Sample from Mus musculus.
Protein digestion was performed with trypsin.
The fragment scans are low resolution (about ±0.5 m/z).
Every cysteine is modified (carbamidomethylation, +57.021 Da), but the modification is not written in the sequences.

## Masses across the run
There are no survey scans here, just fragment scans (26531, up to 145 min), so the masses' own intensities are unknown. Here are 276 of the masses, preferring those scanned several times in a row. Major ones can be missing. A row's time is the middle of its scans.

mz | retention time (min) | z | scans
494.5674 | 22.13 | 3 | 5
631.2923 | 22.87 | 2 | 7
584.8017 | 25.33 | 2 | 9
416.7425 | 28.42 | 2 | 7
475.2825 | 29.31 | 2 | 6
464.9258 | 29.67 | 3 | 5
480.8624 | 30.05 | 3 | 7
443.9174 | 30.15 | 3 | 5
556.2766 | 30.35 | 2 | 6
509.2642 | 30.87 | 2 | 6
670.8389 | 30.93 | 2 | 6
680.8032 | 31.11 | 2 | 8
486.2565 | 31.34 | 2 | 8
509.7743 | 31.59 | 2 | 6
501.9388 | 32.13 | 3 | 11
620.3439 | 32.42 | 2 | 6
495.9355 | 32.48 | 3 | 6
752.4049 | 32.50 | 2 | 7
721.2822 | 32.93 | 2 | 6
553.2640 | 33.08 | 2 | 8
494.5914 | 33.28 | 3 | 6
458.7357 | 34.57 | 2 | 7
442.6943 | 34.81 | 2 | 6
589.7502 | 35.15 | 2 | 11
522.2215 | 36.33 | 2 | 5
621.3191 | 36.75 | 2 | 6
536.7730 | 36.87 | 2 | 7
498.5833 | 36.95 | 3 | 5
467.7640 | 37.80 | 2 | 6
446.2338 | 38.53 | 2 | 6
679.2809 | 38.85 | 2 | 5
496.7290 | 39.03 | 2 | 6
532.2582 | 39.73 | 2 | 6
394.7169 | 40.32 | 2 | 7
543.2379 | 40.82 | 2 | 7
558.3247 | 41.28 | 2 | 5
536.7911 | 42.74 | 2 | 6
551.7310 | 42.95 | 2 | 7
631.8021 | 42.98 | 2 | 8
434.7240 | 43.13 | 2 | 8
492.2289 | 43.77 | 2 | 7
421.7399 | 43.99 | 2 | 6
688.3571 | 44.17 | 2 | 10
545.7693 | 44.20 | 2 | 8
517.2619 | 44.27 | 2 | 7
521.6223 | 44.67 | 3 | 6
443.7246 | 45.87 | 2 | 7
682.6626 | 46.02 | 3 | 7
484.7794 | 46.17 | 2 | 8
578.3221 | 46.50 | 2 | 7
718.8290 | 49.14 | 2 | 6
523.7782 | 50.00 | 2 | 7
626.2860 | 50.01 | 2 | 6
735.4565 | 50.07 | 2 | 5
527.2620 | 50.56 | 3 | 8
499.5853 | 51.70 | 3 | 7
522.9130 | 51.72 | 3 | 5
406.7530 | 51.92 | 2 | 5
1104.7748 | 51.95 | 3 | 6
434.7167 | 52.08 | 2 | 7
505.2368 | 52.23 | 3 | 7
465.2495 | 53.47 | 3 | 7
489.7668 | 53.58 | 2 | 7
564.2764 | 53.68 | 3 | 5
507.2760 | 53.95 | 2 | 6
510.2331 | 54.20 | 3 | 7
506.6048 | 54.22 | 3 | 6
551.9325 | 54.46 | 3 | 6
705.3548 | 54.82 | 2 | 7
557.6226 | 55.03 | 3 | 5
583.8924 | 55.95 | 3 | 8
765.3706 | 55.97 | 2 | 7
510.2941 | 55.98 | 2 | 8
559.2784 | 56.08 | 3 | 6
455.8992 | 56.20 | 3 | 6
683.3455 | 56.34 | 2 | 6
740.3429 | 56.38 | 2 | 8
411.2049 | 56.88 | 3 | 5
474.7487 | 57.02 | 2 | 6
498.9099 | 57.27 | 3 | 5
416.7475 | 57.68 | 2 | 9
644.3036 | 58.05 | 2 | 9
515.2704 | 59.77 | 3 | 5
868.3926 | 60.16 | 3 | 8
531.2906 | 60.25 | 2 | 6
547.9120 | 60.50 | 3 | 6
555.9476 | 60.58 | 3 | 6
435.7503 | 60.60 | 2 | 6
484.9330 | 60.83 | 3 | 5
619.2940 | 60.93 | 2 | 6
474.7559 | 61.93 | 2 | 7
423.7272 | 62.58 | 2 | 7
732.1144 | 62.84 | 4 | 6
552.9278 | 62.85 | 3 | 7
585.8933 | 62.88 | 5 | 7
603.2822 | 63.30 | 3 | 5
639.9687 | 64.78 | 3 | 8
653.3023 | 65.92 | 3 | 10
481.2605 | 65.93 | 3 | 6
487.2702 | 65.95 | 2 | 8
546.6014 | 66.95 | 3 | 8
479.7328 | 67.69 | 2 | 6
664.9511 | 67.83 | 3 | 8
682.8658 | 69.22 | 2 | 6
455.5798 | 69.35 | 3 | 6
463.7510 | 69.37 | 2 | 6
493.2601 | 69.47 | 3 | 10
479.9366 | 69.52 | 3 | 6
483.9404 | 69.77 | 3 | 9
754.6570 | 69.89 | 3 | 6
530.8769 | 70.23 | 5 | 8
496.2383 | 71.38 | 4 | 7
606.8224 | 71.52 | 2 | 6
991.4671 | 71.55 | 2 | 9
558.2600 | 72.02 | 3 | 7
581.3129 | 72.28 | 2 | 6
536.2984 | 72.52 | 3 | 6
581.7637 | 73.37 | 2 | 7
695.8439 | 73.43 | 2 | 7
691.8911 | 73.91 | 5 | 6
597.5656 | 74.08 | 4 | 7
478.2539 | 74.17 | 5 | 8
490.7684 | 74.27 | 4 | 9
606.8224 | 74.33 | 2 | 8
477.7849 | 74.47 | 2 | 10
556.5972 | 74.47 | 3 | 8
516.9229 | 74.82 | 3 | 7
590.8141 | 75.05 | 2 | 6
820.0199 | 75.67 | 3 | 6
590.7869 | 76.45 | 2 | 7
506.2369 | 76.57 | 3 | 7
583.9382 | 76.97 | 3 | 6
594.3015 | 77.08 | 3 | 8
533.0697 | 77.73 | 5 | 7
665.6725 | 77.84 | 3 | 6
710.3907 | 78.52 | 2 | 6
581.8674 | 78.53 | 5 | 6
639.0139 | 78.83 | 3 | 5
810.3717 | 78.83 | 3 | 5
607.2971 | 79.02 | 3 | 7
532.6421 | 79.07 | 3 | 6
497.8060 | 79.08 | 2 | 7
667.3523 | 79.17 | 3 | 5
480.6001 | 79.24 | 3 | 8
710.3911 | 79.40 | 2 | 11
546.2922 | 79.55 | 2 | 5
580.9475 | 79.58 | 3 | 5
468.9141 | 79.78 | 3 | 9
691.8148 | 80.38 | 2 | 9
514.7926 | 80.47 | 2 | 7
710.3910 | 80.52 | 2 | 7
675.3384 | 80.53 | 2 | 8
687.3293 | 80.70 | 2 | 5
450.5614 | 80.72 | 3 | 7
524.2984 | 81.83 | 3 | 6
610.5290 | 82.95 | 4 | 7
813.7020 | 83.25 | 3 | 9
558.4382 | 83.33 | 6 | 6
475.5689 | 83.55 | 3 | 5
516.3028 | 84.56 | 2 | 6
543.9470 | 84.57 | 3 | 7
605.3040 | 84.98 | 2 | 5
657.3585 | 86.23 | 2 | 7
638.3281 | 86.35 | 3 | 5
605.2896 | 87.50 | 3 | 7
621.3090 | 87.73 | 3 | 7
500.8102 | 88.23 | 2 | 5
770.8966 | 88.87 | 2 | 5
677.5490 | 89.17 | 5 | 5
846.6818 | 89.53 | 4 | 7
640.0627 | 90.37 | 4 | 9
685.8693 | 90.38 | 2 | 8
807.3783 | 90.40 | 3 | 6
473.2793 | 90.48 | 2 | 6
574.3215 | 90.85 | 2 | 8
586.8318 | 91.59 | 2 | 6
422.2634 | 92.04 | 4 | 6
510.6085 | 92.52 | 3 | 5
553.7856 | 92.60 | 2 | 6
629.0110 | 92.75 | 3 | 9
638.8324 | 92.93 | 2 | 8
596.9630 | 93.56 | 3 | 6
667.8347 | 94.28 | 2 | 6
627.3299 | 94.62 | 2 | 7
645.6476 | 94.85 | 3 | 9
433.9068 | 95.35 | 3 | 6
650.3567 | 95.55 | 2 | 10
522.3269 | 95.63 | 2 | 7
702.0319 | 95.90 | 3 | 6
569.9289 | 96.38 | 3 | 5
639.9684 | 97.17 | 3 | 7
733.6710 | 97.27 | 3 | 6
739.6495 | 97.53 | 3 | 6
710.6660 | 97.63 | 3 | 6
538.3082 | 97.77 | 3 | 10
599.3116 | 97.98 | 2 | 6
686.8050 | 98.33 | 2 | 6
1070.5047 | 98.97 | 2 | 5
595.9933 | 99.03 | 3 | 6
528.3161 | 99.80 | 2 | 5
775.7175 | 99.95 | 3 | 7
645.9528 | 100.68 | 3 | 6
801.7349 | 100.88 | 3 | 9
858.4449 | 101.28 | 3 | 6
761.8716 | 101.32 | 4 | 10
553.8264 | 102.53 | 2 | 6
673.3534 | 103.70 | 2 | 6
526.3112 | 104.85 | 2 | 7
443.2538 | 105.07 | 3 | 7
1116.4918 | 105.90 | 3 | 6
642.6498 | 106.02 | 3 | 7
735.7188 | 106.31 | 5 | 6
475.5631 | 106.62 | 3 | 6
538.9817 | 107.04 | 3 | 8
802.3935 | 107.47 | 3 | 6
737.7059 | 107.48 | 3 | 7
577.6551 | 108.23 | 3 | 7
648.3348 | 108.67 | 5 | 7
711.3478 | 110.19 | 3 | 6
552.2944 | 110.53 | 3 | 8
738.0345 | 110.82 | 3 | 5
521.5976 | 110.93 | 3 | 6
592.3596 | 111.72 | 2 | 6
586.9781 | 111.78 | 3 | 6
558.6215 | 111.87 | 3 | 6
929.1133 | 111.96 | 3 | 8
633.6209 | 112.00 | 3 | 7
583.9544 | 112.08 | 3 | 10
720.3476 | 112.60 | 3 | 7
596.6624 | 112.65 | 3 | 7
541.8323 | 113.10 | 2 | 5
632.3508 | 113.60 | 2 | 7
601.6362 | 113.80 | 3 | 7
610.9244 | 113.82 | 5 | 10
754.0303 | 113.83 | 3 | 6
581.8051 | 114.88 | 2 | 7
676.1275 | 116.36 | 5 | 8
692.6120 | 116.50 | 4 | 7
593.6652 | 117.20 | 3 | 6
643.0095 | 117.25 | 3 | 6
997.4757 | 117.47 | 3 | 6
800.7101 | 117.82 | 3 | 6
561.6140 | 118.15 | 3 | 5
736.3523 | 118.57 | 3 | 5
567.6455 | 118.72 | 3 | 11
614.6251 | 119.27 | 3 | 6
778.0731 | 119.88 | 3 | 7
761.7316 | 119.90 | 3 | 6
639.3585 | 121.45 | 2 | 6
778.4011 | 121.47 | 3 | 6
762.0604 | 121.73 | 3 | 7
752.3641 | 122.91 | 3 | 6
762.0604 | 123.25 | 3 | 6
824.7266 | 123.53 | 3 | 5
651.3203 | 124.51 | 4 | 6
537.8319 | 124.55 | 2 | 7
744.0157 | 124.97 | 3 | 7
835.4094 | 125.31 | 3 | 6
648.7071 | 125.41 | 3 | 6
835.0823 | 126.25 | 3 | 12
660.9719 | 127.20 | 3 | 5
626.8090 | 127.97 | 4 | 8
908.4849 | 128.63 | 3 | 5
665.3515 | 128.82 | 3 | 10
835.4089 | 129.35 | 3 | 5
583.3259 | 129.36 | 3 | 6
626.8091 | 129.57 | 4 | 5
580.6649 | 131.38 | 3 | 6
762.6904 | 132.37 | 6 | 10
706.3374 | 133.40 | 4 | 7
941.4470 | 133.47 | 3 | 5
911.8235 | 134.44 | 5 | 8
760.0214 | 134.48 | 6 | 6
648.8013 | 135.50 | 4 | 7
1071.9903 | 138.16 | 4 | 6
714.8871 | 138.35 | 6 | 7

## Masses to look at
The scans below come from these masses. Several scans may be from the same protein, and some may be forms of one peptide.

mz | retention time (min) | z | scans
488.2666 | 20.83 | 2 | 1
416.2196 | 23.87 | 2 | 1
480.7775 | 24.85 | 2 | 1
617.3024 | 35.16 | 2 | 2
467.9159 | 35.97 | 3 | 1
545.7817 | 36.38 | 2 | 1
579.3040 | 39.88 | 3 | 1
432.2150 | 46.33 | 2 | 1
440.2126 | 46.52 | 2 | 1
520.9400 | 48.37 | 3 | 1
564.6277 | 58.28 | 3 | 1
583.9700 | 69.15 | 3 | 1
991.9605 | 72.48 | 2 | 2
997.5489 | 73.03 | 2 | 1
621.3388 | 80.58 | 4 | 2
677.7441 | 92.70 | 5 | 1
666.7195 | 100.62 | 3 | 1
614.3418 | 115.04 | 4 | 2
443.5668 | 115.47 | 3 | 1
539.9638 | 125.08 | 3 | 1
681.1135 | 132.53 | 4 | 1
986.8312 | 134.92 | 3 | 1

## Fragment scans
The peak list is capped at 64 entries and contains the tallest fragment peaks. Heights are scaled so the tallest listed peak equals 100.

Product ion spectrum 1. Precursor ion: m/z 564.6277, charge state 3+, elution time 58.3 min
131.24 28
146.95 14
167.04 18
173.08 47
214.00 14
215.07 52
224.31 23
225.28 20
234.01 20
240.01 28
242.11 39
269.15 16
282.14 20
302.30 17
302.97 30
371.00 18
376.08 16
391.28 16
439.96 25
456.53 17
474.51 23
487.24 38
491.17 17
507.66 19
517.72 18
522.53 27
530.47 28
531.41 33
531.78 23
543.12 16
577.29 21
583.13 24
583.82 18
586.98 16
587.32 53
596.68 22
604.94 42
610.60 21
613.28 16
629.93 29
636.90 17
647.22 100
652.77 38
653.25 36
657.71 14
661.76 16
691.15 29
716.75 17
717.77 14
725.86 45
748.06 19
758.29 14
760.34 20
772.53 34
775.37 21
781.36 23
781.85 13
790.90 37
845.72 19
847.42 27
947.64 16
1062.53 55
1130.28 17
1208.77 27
Matched peaks: a2 at 214.00 | b2 at 242.11 | b3 at 371.00 | y8++ at 474.51 | y9++ at 531.41 | y10++ at 604.94 | b5-H2O at 613.28 | y5 at 647.22 | y11++ at 661.76 | y12++ at 725.86 | y6-NH3 at 758.29 | y6 at 775.37 | y8 at 947.64 | y10 at 1208.77
First choice: LQEIFNTAKEQQSR
Certainty: firm, 99%
Could also be: none close

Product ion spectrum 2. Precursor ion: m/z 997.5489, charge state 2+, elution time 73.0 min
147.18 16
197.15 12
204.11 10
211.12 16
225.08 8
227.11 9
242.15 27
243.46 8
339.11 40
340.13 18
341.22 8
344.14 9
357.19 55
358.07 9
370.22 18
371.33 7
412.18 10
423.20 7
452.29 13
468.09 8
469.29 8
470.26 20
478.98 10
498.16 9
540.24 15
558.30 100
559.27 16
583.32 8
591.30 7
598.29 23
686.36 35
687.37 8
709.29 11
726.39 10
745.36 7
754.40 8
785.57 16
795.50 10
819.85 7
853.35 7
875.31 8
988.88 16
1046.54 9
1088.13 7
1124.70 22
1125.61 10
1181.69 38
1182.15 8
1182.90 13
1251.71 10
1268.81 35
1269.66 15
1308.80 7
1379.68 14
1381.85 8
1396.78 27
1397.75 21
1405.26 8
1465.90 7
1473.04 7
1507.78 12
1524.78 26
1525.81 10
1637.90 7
Matched peaks: y1 at 147.18 | b2-H2O at 211.12 | b3-H2O at 339.11 | b3 at 357.19 | b3 isotope at 358.07 | b4-H2O at 452.29 | b4 at 470.26 | y6-H2O at 540.24 | y6 at 558.30 | y6 isotope at 559.27 | y12++ at 591.30 | b5 at 598.29 | y7 at 686.36 | y7 isotope at 687.37 | b6-NH3 at 709.29 | b6 at 726.39 | y8 at 785.57 | b7-H2O at 795.50 | b8-NH3 at 853.35 | parent-H2O++ at 988.88 | y11 at 1124.70 | y11 isotope at 1125.61 | y12 at 1181.69 | y13-NH3 at 1251.71 | y13 at 1268.81 | y13 isotope at 1269.66 | b12 at 1308.80 | y14-NH3 at 1379.68 | y14 at 1396.78 | y14 isotope at 1397.75 | y15-NH3 at 1507.78 | y15 at 1524.78 | y15 isotope at 1525.81 | y16 at 1637.90
First choice: EVQLQQSGPELVKPGASVK
Certainty: firm, 99%
Could also be: none close

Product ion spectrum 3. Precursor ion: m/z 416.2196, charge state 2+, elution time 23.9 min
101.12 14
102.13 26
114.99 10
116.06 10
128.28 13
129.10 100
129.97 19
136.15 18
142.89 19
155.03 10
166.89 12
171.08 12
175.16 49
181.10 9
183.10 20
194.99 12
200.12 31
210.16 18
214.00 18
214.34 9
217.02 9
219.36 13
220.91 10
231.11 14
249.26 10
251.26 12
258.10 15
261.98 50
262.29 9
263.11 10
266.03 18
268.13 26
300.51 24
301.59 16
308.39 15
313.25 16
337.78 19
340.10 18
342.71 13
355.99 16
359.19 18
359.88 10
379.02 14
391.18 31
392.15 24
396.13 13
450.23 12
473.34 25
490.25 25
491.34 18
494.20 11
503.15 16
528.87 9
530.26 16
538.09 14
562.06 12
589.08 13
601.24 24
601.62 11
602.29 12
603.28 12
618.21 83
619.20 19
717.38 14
Matched peaks: b2 at 114.99 | y1 at 175.16 | b3 at 214.00 | y2 at 261.98 | y3 at 391.18 | y4 at 490.25 | y5 at 618.21 | y5 isotope at 619.20 | y6 at 717.38
First choice: GGVQVESR
Certainty: firm, 99%
Could also be: none close

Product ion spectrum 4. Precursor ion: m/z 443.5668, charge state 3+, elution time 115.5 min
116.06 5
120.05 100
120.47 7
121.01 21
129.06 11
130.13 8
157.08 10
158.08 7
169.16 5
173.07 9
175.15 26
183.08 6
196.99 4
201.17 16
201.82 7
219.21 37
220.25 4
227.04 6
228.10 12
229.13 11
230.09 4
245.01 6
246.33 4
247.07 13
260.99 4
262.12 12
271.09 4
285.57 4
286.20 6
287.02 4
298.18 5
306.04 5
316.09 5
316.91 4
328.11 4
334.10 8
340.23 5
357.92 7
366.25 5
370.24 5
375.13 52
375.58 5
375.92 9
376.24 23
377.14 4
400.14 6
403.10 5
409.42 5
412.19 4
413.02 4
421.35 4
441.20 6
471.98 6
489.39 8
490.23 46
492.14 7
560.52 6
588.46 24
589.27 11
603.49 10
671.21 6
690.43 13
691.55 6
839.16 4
Matched peaks: immonium F at 120.05 | y1-H2O at 157.08 | y1 at 175.15 | a2 at 219.21 | b2 at 247.07 | y2 at 262.12 | b3-H2O at 316.09 | b3 at 334.10 | y3 at 375.13 | b4 at 421.35 | y9-H2O++ at 489.39 | y4 at 490.23 | b5 at 492.14 | y5 at 603.49 | y6 at 690.43 | y6 isotope at 691.55
First choice: FVSSAFSLDLSR
Certainty: firm, 99%
Could also be: none close

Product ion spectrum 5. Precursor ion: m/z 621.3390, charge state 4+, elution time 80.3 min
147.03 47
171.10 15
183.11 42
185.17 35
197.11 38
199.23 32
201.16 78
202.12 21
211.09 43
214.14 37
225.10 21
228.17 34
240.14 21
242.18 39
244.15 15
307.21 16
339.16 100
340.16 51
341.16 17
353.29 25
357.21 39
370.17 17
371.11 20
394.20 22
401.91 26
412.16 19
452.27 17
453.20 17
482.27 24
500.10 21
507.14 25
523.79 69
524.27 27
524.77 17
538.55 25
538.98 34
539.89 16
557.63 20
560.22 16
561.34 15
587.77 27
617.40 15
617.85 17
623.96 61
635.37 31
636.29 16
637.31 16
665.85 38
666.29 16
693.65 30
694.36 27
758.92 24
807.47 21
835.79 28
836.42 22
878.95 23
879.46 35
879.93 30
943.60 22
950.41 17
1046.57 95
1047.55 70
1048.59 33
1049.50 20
Matched peaks: y1 at 147.03 | a2 at 201.16 | b2-H2O at 211.09 | y2 at 307.21 | b3-H2O at 339.16 | b3 at 357.21 | y3 at 394.20 | b4-H2O at 452.27 | y4 at 507.14 | y10++ at 523.79 | y15+++ at 538.55 | y16+++ at 557.63 | y11++ at 587.77 | y5 at 635.37 | y5 isotope at 636.29 | y12++ at 637.31 | y13++ at 694.36 | y16++ at 835.79 | y17++ at 879.46 | b9-NH3 at 950.41 | y10 at 1046.57 | y10 isotope at 1047.55
First choice: EVQLQQSGPELVKPGASVKISCK
Certainty: tentative, 50%
Could also be: EVQLQQSGPELVKPGASVKLSCK [tentative, 50%]
I/L variants: identical fragment masses.

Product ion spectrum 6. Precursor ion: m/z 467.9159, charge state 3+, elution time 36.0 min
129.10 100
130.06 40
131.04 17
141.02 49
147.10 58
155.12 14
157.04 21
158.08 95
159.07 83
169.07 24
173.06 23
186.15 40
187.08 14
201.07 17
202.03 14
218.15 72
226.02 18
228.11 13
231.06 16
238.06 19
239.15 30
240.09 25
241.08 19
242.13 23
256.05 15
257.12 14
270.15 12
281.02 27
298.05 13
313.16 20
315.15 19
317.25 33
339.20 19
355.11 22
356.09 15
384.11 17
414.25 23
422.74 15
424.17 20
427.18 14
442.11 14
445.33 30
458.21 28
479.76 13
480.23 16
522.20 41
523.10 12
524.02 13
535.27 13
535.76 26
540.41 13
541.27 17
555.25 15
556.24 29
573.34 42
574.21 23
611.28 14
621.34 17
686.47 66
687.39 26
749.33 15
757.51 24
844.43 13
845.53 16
Matched peaks: y1-H2O at 129.10 | y1 at 147.10 | a2 at 158.08 | b2-NH3 at 169.07 | b2 at 186.15 | y2 at 218.15 | b3 at 315.15 | y3 at 317.25 | y8++ at 422.74 | b4-NH3 at 427.18 | y4 at 445.33 | y5 at 573.34 | y6 at 686.47 | y6 isotope at 687.39 | y7 at 757.51
First choice: NAEENSAIQKVAK
Certainty: firm, 99%
Could also be: none close

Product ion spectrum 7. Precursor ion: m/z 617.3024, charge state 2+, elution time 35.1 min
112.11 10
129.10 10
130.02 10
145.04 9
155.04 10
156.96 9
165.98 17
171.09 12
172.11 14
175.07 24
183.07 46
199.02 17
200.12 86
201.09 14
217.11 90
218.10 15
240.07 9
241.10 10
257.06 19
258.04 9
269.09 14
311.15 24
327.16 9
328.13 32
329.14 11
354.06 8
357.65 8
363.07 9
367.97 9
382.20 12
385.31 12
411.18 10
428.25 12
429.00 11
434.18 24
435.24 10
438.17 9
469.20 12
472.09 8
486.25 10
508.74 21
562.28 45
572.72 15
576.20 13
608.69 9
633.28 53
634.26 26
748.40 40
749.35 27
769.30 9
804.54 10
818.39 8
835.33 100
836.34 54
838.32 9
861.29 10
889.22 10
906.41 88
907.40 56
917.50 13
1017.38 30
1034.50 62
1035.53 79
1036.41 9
Matched peaks: a2 at 172.11 | y1 at 175.07 | b2-NH3 at 183.07 | b2 at 200.12 | b3-NH3 at 311.15 | b3 at 328.13 | y3 at 363.07 | b4-NH3 at 382.20 | y4 at 434.18 | b5-NH3 at 469.20 | b5 at 486.25 | y5 at 562.28 | y6 at 748.40 | y7-NH3 at 818.39 | y7 at 835.33 | y7 isotope at 836.34 | y8 at 906.41 | y8 isotope at 907.40 | y9 at 1034.50
First choice: AQQASWQASTR
Certainty: firm, 99%
Could also be: none close

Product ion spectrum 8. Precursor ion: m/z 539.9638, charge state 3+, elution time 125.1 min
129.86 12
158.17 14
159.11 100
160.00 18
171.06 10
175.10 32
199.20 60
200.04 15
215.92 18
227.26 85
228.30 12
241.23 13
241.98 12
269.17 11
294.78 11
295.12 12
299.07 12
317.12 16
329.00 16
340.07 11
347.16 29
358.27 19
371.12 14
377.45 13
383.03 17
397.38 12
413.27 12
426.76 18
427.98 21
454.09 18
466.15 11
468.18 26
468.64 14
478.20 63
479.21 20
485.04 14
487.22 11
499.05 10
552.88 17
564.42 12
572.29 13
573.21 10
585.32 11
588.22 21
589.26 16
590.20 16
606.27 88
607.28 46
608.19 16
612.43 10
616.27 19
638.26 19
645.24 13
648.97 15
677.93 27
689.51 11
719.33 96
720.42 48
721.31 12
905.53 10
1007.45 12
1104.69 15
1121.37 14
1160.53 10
Matched peaks: immonium W at 159.11 | y1 at 175.10 | a2 at 199.20 | b2 at 227.26 | y3 at 347.16 | b4 at 397.38 | y4 at 478.20 | y4 isotope at 479.21 | y5-H2O at 588.22 | y5 at 606.27 | y5 isotope at 607.28 | b6 at 612.43 | y6 at 719.33 | y6 isotope at 720.42 | y7 at 905.53
First choice: LIVATNTWLQMATR
Certainty: firm, 99%
Could also be: none close

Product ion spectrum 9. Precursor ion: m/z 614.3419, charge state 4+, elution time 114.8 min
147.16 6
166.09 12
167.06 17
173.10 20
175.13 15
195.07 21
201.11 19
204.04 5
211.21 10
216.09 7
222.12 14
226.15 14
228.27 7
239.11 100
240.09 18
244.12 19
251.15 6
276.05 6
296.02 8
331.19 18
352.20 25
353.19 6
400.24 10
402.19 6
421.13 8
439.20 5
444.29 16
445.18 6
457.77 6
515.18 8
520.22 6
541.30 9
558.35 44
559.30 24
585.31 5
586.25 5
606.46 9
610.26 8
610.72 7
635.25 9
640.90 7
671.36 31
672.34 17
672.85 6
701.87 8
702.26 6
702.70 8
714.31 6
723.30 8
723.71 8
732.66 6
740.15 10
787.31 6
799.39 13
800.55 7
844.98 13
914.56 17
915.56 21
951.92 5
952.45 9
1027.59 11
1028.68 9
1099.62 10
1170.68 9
Matched peaks: y3++ at 166.09 | y1 at 175.13 | b2 at 239.11 | y3 at 331.19 | b3 at 352.20 | b3 isotope at 353.19 | y7++ at 400.24 | b4-H2O at 421.13 | b4 at 439.20 | y4 at 444.29 | y4 isotope at 445.18 | y8++ at 457.77 | y5-NH3 at 541.30 | y5 at 558.35 | y11++ at 585.31 | y6 at 671.36 | y6 isotope at 672.34 | y7 at 799.39 | y7 isotope at 800.55 | y8 at 914.56 | y17++ at 952.45 | y9 at 1027.59 | y9 isotope at 1028.68 | y20-H2O++ at 1099.62
First choice: THISISKDQFQAALDKINIGVR
Certainty: firm, 99%
Could also be: none close

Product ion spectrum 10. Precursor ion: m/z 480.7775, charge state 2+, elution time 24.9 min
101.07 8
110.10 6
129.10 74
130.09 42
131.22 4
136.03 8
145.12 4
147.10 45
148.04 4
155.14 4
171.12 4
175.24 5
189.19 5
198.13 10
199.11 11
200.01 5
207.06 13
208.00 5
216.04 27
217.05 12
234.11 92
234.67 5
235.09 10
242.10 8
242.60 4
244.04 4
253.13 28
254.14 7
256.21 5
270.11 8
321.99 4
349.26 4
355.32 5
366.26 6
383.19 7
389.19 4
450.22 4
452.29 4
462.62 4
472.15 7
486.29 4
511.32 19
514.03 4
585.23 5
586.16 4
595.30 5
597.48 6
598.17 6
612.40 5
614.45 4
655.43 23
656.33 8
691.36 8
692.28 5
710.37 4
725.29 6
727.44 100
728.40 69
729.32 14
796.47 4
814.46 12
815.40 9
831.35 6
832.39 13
Matched peaks: y1-H2O at 129.10 | y1 at 147.10 | y2-H2O at 216.04 | y2 at 234.11 | a2 at 242.10 | b2-NH3 at 253.13 | b2 at 270.11 | y3 at 349.26 | a3 at 355.32 | b3-NH3 at 366.26 | b3 at 383.19 | y4 at 450.22 | b4 at 511.32 | b5-NH3 at 595.30 | b5 at 612.40 | y6 at 691.36 | y6 isotope at 692.28 | b6-NH3 at 710.37 | b6 at 727.44 | b7-H2O at 796.47 | b7 at 814.46
First choice: LRIQTDSK
Certainty: firm, 99%
Could also be: none close

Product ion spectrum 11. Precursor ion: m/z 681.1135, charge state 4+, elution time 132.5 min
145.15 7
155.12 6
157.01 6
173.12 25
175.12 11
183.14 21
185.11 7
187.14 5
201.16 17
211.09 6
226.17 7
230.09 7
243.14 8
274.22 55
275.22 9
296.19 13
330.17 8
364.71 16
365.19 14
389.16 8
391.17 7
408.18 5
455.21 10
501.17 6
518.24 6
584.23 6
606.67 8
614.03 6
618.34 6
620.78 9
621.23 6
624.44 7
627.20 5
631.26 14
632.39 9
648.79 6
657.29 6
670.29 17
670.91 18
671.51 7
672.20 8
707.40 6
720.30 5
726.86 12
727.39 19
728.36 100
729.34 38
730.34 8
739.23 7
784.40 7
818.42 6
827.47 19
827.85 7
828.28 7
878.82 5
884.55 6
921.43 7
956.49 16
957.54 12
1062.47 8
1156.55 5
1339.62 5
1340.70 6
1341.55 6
Matched peaks: y1-H2O at 157.01 | y1 at 175.12 | b2-H2O at 226.17 | y2 at 274.22 | y6++ at 364.71 | y3 at 389.16 | b3 at 391.17 | y4 at 518.24 | b11++ at 620.78 | y5 at 631.26 | b12++ at 670.29 | b13++ at 726.86 | y6 at 728.36 | y6 isotope at 729.34 | y7 at 827.47 | y8 at 956.49 | y8 isotope at 957.54 | y10 at 1156.55 | b12 at 1339.62 | b12 isotope at 1340.70
First choice: KDFKLSSGDDFVLLSLEVPLEDVR
Certainty: firm, 99%
Could also be: none close

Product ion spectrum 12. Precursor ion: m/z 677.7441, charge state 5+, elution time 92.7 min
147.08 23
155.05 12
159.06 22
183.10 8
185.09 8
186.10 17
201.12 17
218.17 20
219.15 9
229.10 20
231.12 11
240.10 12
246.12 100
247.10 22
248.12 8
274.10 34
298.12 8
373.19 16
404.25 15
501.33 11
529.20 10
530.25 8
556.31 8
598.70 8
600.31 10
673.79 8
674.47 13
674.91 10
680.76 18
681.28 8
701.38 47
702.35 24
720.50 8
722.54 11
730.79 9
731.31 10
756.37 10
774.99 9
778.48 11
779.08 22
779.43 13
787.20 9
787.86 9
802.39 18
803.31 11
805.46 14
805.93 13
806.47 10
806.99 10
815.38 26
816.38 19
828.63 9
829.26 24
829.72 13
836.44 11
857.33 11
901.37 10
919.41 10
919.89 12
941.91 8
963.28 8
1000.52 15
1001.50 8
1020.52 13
Matched peaks: none made
First choice: not identified

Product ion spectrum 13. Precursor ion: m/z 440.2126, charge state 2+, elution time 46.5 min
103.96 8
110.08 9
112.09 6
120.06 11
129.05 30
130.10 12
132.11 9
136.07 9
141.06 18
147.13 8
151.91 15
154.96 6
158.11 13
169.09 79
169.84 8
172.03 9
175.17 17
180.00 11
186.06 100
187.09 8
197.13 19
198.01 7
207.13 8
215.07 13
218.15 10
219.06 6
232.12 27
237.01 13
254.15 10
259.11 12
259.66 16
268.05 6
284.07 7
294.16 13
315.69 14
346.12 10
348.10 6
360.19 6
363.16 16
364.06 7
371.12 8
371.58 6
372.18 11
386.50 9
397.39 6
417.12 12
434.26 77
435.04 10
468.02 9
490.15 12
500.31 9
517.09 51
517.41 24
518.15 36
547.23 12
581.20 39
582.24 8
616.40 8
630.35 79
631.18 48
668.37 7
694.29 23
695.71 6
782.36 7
Matched peaks: immonium M at 103.96 | a2 or y1-NH3 at 158.11 | b2-NH3 at 169.09 | y1 at 175.17 | b2 at 186.06 | y2-NH3 at 215.07 | y2 at 232.12 | y3-NH3 at 346.12 | y3 at 363.16 | y4 at 434.26 | b5 at 517.09 | y5 at 581.20 | y5 isotope at 582.24 | b6-H2O at 630.35 | y6 at 694.29
First choice: GQIM[+15.9949]AMGR
Certainty: firm, 99%
Could also be: none close

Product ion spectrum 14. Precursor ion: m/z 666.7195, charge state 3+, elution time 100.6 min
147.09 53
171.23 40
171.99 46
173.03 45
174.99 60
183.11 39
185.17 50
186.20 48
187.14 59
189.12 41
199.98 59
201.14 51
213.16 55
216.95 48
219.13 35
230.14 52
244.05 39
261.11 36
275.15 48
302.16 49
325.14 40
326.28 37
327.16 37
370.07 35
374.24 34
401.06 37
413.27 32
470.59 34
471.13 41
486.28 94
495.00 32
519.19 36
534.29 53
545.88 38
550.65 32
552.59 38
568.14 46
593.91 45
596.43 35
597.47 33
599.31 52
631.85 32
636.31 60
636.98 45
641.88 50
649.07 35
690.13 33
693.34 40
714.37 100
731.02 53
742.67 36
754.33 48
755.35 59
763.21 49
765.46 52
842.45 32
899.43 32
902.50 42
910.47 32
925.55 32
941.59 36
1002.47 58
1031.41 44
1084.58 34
Matched peaks: y1 at 147.09 | a2 at 185.17 | b2 at 213.16 | y2 at 275.15 | y4 at 486.28 | y5 at 599.31 | y6 at 714.37 | b9 at 910.47 | y8 at 941.59
First choice: VLNKLGGVEFNIDLPNKK
Certainty: firm, 99%
Could also be: none close

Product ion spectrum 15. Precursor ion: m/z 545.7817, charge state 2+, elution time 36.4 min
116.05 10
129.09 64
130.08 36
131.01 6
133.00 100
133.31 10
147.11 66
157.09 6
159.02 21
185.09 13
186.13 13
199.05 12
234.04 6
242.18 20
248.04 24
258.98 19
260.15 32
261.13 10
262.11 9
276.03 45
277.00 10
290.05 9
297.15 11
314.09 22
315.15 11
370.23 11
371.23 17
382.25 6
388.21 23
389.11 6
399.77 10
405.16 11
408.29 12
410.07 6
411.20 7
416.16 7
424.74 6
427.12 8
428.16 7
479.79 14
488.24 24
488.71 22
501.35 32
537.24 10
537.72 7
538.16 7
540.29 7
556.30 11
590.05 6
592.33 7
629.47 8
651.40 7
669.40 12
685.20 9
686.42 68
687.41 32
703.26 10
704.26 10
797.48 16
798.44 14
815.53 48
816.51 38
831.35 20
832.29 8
Matched peaks: y1-H2O at 129.09 | y1 at 147.11 | y2-H2O at 242.18 | a2 at 248.04 | y2 at 260.15 | b2 at 276.03 | y3-H2O at 370.23 | y3-NH3 at 371.23 | y3 at 388.21 | y3 isotope at 389.11 | b3 at 405.16 | y7++ at 408.29 | b7++ at 416.16 | y8++ at 488.24 | y4 at 501.35 | y5 at 629.47 | y6-NH3 at 669.40 | b6-H2O at 685.20 | y6 at 686.42 | y6 isotope at 687.41 | b6 at 703.26 | y7-H2O at 797.48 | y7 at 815.53 | b7 at 831.35 | b7 isotope at 832.29
First choice: DCEGKLQLK
Certainty: firm, 99%
Could also be: none close

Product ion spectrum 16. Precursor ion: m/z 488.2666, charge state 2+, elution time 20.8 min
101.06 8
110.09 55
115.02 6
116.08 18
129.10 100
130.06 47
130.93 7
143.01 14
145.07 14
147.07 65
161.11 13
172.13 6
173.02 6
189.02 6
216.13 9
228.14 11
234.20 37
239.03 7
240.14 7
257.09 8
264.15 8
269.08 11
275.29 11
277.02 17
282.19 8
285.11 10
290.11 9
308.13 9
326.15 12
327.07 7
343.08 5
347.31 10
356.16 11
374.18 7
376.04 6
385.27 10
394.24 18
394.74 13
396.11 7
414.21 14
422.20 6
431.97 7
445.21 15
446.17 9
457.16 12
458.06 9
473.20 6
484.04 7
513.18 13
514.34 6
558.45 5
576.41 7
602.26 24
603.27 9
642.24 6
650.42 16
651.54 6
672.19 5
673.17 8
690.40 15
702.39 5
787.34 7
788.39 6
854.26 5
Matched peaks: immonium H at 110.09 | y1-H2O at 129.10 | y1 at 147.07 | a2 at 161.11 | b2 at 189.02 | y2 at 275.29 | b3-H2O at 308.13 | b3 at 326.15 | y3 at 374.18 | y6++ at 394.24 | a4 or y7++ at 445.21 | b4 at 473.20 | b5 at 602.26 | b5 isotope at 603.27 | y5 at 650.42 | y5 isotope at 651.54
First choice: STHFEVKK
Certainty: firm, 99%
Could also be: none close

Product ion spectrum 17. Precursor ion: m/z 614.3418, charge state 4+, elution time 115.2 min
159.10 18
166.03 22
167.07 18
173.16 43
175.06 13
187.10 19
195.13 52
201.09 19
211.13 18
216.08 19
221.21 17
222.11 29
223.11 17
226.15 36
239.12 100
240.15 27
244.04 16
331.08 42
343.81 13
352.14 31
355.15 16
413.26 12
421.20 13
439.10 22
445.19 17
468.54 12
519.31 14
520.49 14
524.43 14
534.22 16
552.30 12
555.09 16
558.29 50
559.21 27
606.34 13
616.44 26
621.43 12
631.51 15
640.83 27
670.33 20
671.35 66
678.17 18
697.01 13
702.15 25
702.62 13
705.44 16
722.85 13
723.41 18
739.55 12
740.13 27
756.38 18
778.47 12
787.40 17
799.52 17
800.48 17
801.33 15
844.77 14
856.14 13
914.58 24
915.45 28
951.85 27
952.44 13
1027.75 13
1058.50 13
The same precursor as scan 9 and at about the same time. Shared peaks include that scan's b4, y1, y3, y5, y6, y7, y8 and y9.
Matched peaks: y1 at 175.06 | b2 at 239.12 | y3 at 331.08 | b3 at 352.14 | b4-H2O at 421.20 | b4 at 439.10 | b5-H2O at 534.22 | b5 at 552.30 | y5 at 558.29 | y6 at 671.35 | y13++ at 722.85 | y7 at 799.52 | y15++ at 844.77 | y8 at 914.58 | y17++ at 951.85 | y9 at 1027.75
First choice: THISISKDQFQAALDKINIGVR
Certainty: firm, 99%
Could also be: none close

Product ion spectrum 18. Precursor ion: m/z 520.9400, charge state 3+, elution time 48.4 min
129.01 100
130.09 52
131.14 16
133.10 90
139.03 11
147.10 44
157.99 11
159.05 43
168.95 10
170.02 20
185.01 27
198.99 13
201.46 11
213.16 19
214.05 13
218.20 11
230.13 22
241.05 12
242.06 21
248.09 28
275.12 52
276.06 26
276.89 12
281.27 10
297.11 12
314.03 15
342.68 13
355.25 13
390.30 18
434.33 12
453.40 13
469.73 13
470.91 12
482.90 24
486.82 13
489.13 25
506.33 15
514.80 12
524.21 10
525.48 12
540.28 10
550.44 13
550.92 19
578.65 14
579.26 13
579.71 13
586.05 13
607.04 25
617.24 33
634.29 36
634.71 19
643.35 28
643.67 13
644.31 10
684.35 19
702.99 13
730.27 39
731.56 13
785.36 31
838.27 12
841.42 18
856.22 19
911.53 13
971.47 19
Against scan 15, this peptide measures about 470.25 Da heavier. The peaks in common include that scan's y1. Shifted by that mass, divided by the ion's charge: scan 15's y2 to 730.27 (y7 here), y4 to 971.47 (y9 here), y7++ to 643.35 (y12++ here).
Matched peaks: y1-H2O at 129.01 | y1 at 147.10 | y2 at 218.20 | y3 at 275.12 | y5 at 489.13 | y10++ at 550.44 | y11++ at 578.65 | y6 at 617.24 | y12++ at 643.35 | y7 at 730.27 | y9 at 971.47
First choice: DCEGKLQLKVDGAK
Certainty: firm, 99%
Could also be: none close

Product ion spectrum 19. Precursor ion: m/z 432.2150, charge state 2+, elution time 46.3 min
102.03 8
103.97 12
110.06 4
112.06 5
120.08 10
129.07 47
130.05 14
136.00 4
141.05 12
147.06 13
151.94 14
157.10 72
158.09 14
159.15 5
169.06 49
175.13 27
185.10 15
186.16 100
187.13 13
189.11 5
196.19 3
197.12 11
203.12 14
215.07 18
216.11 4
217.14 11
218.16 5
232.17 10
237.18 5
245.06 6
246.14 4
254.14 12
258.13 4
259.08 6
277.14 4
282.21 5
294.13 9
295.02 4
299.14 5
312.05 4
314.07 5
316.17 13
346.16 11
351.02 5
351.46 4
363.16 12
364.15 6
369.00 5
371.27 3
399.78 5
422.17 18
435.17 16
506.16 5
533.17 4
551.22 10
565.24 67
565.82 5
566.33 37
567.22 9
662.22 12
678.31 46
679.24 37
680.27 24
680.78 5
Compared with scan 13, the neutral mass is about 16.00 Da lighter. Recurring here: scan 13's b2, y1, y2 and y3. Moved by the same mass: that scan's y5 to 565.24, y6 to 678.31.
Matched peaks: immonium M at 103.97 | y1-H2O at 157.10 | b2-NH3 at 169.06 | y1 at 175.13 | b2 at 186.16 | y2-NH3 at 215.07 | y2 at 232.17 | b3-NH3 at 282.21 | b3 at 299.14 | y3-NH3 at 346.16 | y3 at 363.16 | y5 at 565.24 | y6 at 678.31
First choice: GQIMAMGR
Certainty: firm, 99%
Could also be: none close

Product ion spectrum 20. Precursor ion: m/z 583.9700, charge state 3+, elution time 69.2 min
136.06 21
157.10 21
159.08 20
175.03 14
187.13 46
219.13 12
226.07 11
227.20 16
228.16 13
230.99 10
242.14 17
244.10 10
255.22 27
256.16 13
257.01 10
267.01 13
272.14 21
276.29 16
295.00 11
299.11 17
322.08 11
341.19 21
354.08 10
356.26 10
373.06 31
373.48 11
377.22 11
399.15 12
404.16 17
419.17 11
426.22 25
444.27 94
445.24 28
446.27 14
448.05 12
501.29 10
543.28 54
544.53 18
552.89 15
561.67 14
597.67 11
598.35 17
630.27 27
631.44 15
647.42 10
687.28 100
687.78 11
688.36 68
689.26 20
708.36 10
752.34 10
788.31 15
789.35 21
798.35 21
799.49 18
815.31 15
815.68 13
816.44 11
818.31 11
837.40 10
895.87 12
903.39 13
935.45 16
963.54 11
Matched peaks: y1 at 175.03 | y3++ at 187.13 | y2 at 272.14 | b3 at 299.11 | y3 at 373.06 | y4-H2O at 426.22 | y4 at 444.27 | y4 isotope at 445.24 | y5 at 543.28 | y6 at 630.27 | y7 at 687.28 | b7 or b15++ at 788.31 | y8 at 815.31 | b8 at 935.45
First choice: VKALCSEFQGSVATPR
Certainty: firm, 99%
Could also be: none close

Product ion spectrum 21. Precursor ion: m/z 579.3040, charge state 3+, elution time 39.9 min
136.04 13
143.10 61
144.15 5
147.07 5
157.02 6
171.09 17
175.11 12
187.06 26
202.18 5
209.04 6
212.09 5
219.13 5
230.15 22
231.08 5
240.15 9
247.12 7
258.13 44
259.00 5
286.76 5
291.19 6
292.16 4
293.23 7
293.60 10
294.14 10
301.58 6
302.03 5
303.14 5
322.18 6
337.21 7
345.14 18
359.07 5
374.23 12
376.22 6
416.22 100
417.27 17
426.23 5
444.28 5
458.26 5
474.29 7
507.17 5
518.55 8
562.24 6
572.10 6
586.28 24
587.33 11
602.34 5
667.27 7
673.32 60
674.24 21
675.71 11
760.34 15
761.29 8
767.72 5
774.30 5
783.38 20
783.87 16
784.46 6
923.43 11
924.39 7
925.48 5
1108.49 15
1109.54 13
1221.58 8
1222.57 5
Matched peaks: immonium Y at 136.04 | a2 at 143.10 | y1-H2O at 157.02 | b2 at 171.09 | y1 at 175.11 | a3 at 230.15 | b3-H2O at 240.15 | b3 at 258.13 | y5++ at 294.14 | y2 at 303.14 | y6++ at 337.21 | y3 at 374.23 | y5 at 586.28 | y5 isotope at 587.33 | y11-H2O++ at 602.34 | y6 at 673.32 | y6 isotope at 674.24 | y12++ at 675.71 | y7 at 760.34 | y7 isotope at 761.29 | y14++ at 783.38 | y8 at 923.43 | y8 isotope at 924.39 | y10 at 1108.49 | y10 isotope at 1109.54 | y11 at 1221.58 | y11 isotope at 1222.57
First choice: AVSEKLGQYSSPDAKR
Certainty: firm, 99%
Could also be: none close

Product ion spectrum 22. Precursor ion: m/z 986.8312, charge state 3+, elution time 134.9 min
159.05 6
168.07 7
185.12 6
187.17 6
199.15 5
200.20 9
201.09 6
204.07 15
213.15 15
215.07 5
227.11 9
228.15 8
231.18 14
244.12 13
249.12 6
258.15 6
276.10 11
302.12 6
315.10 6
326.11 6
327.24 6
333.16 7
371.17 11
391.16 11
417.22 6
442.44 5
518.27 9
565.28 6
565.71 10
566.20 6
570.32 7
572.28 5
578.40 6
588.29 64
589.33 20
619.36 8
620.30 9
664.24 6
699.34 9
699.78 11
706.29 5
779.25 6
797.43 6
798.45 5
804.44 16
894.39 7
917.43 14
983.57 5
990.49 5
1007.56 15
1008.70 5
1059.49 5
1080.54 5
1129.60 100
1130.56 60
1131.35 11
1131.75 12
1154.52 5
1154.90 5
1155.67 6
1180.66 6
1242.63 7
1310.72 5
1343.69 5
Matched peaks: immonium W at 159.05 | b2 at 258.15 | y2-H2O at 315.10 | y2 at 333.16 | b3 at 371.17 | y3-NH3 at 417.22 | b4 at 518.27 | y10++ at 565.28 | y5-H2O at 570.32 | y5 at 588.29 | y5 isotope at 589.33 | b5 at 619.36 | b12++ at 699.78 | b6 at 706.29 | y7 at 804.44 | y8 at 917.43 | b9-NH3 at 990.49 | b9 at 1007.56 | b9 isotope at 1008.70 | y10 at 1129.60 | y10 isotope at 1130.56 | b10 at 1154.52 | y11 at 1242.63 | y12 at 1343.69
First choice: KEIFTSTSIFQDAFTIPDISEPGTWK
Certainty: firm, 99%
Could also be: none close

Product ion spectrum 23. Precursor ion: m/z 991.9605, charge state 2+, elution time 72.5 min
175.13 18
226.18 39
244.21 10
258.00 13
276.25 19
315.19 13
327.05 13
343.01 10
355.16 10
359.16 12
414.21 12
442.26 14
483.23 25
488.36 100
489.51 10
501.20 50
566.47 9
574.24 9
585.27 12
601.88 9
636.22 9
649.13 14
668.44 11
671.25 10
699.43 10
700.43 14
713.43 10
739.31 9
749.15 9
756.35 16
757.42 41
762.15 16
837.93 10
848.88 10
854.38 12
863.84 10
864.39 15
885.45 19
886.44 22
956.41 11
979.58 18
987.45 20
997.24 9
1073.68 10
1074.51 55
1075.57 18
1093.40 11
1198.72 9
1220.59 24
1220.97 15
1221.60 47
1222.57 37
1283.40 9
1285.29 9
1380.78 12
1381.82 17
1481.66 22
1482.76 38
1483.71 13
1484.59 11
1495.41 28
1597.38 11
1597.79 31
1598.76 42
Matched peaks: none made
First choice: no reliable match

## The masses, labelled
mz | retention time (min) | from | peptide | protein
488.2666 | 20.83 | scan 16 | STHFEVKK | C4b (or a close relative)
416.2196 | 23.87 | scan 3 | GGVQVESR | Apob
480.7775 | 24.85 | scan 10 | LRIQTDSK | C4b (or a close relative)
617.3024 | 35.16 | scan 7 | AQQASWQASTR | Apob
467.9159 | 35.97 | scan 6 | NAEENSAIQKVAK | Mbl2
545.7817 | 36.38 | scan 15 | DCEGKLQLK | C4b (or a close relative)
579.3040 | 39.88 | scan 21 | AVSEKLGQYSSPDAKR | C4b
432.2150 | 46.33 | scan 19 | GQIMAMGR | C4b
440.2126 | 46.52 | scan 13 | GQIM[+15.9949]AMGR | C4b
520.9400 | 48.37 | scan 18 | DCEGKLQLKVDGAK | C4b
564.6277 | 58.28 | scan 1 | LQEIFNTAKEQQSR | Apob
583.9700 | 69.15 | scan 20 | VKALCSEFQGSVATPR | Mbl2
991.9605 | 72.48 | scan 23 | unknown | -
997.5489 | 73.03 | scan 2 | EVQLQQSGPELVKPGASVK | Igh (or a close relative)
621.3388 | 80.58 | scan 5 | EVQLQQSGPELVKPGASVKISCK (I or L uncertain) | Igh (or a close relative)
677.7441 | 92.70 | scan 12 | unknown | -
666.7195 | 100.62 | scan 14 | VLNKLGGVEFNIDLPNKK | Atox1
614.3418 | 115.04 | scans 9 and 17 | THISISKDQFQAALDKINIGVR | C4b (or a close relative)
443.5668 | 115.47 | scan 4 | FVSSAFSLDLSR | C4b (or a close relative)
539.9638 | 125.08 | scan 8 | LIVATNTWLQMATR | Apob
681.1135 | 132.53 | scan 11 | KDFKLSSGDDFVLLSLEVPLEDVR | C4b (or a close relative)
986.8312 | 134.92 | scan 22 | KEIFTSTSIFQDAFTIPDISEPGTWK | C4b

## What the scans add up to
- Scans 1, 3, 7 and 8: 4 peptides of Apolipoprotein B-100 (Apob, E9Q414). These scans cover residues 426-439, 1230-1243, 3076-3086 and 3630-3637 of its 4505 residues.
- Scans 2 and 5: 2 peptides of Igh protein (Igh, Q91WR1). These scans cover residues 20-42 of its 488 residues. Each could also come from a close relative.
- Scans 4, 9, 10, 11, 13, 15, 16, 17, 18, 19, 21 and 22: 10 peptides of Complement C4-B (C4b, P01029). These scans cover residues 70-93, 187-212, 226-233, 308-329, 360-371, 511-518, 564-577, 587-594 and 684-699 of its 1738 residues. 6 of the peptides could also come from a close relative.
- Scans 6 and 20: 2 peptides of Mannose-binding protein C (Mbl2, P41317). These scans cover residues 147-175 of its 244 residues.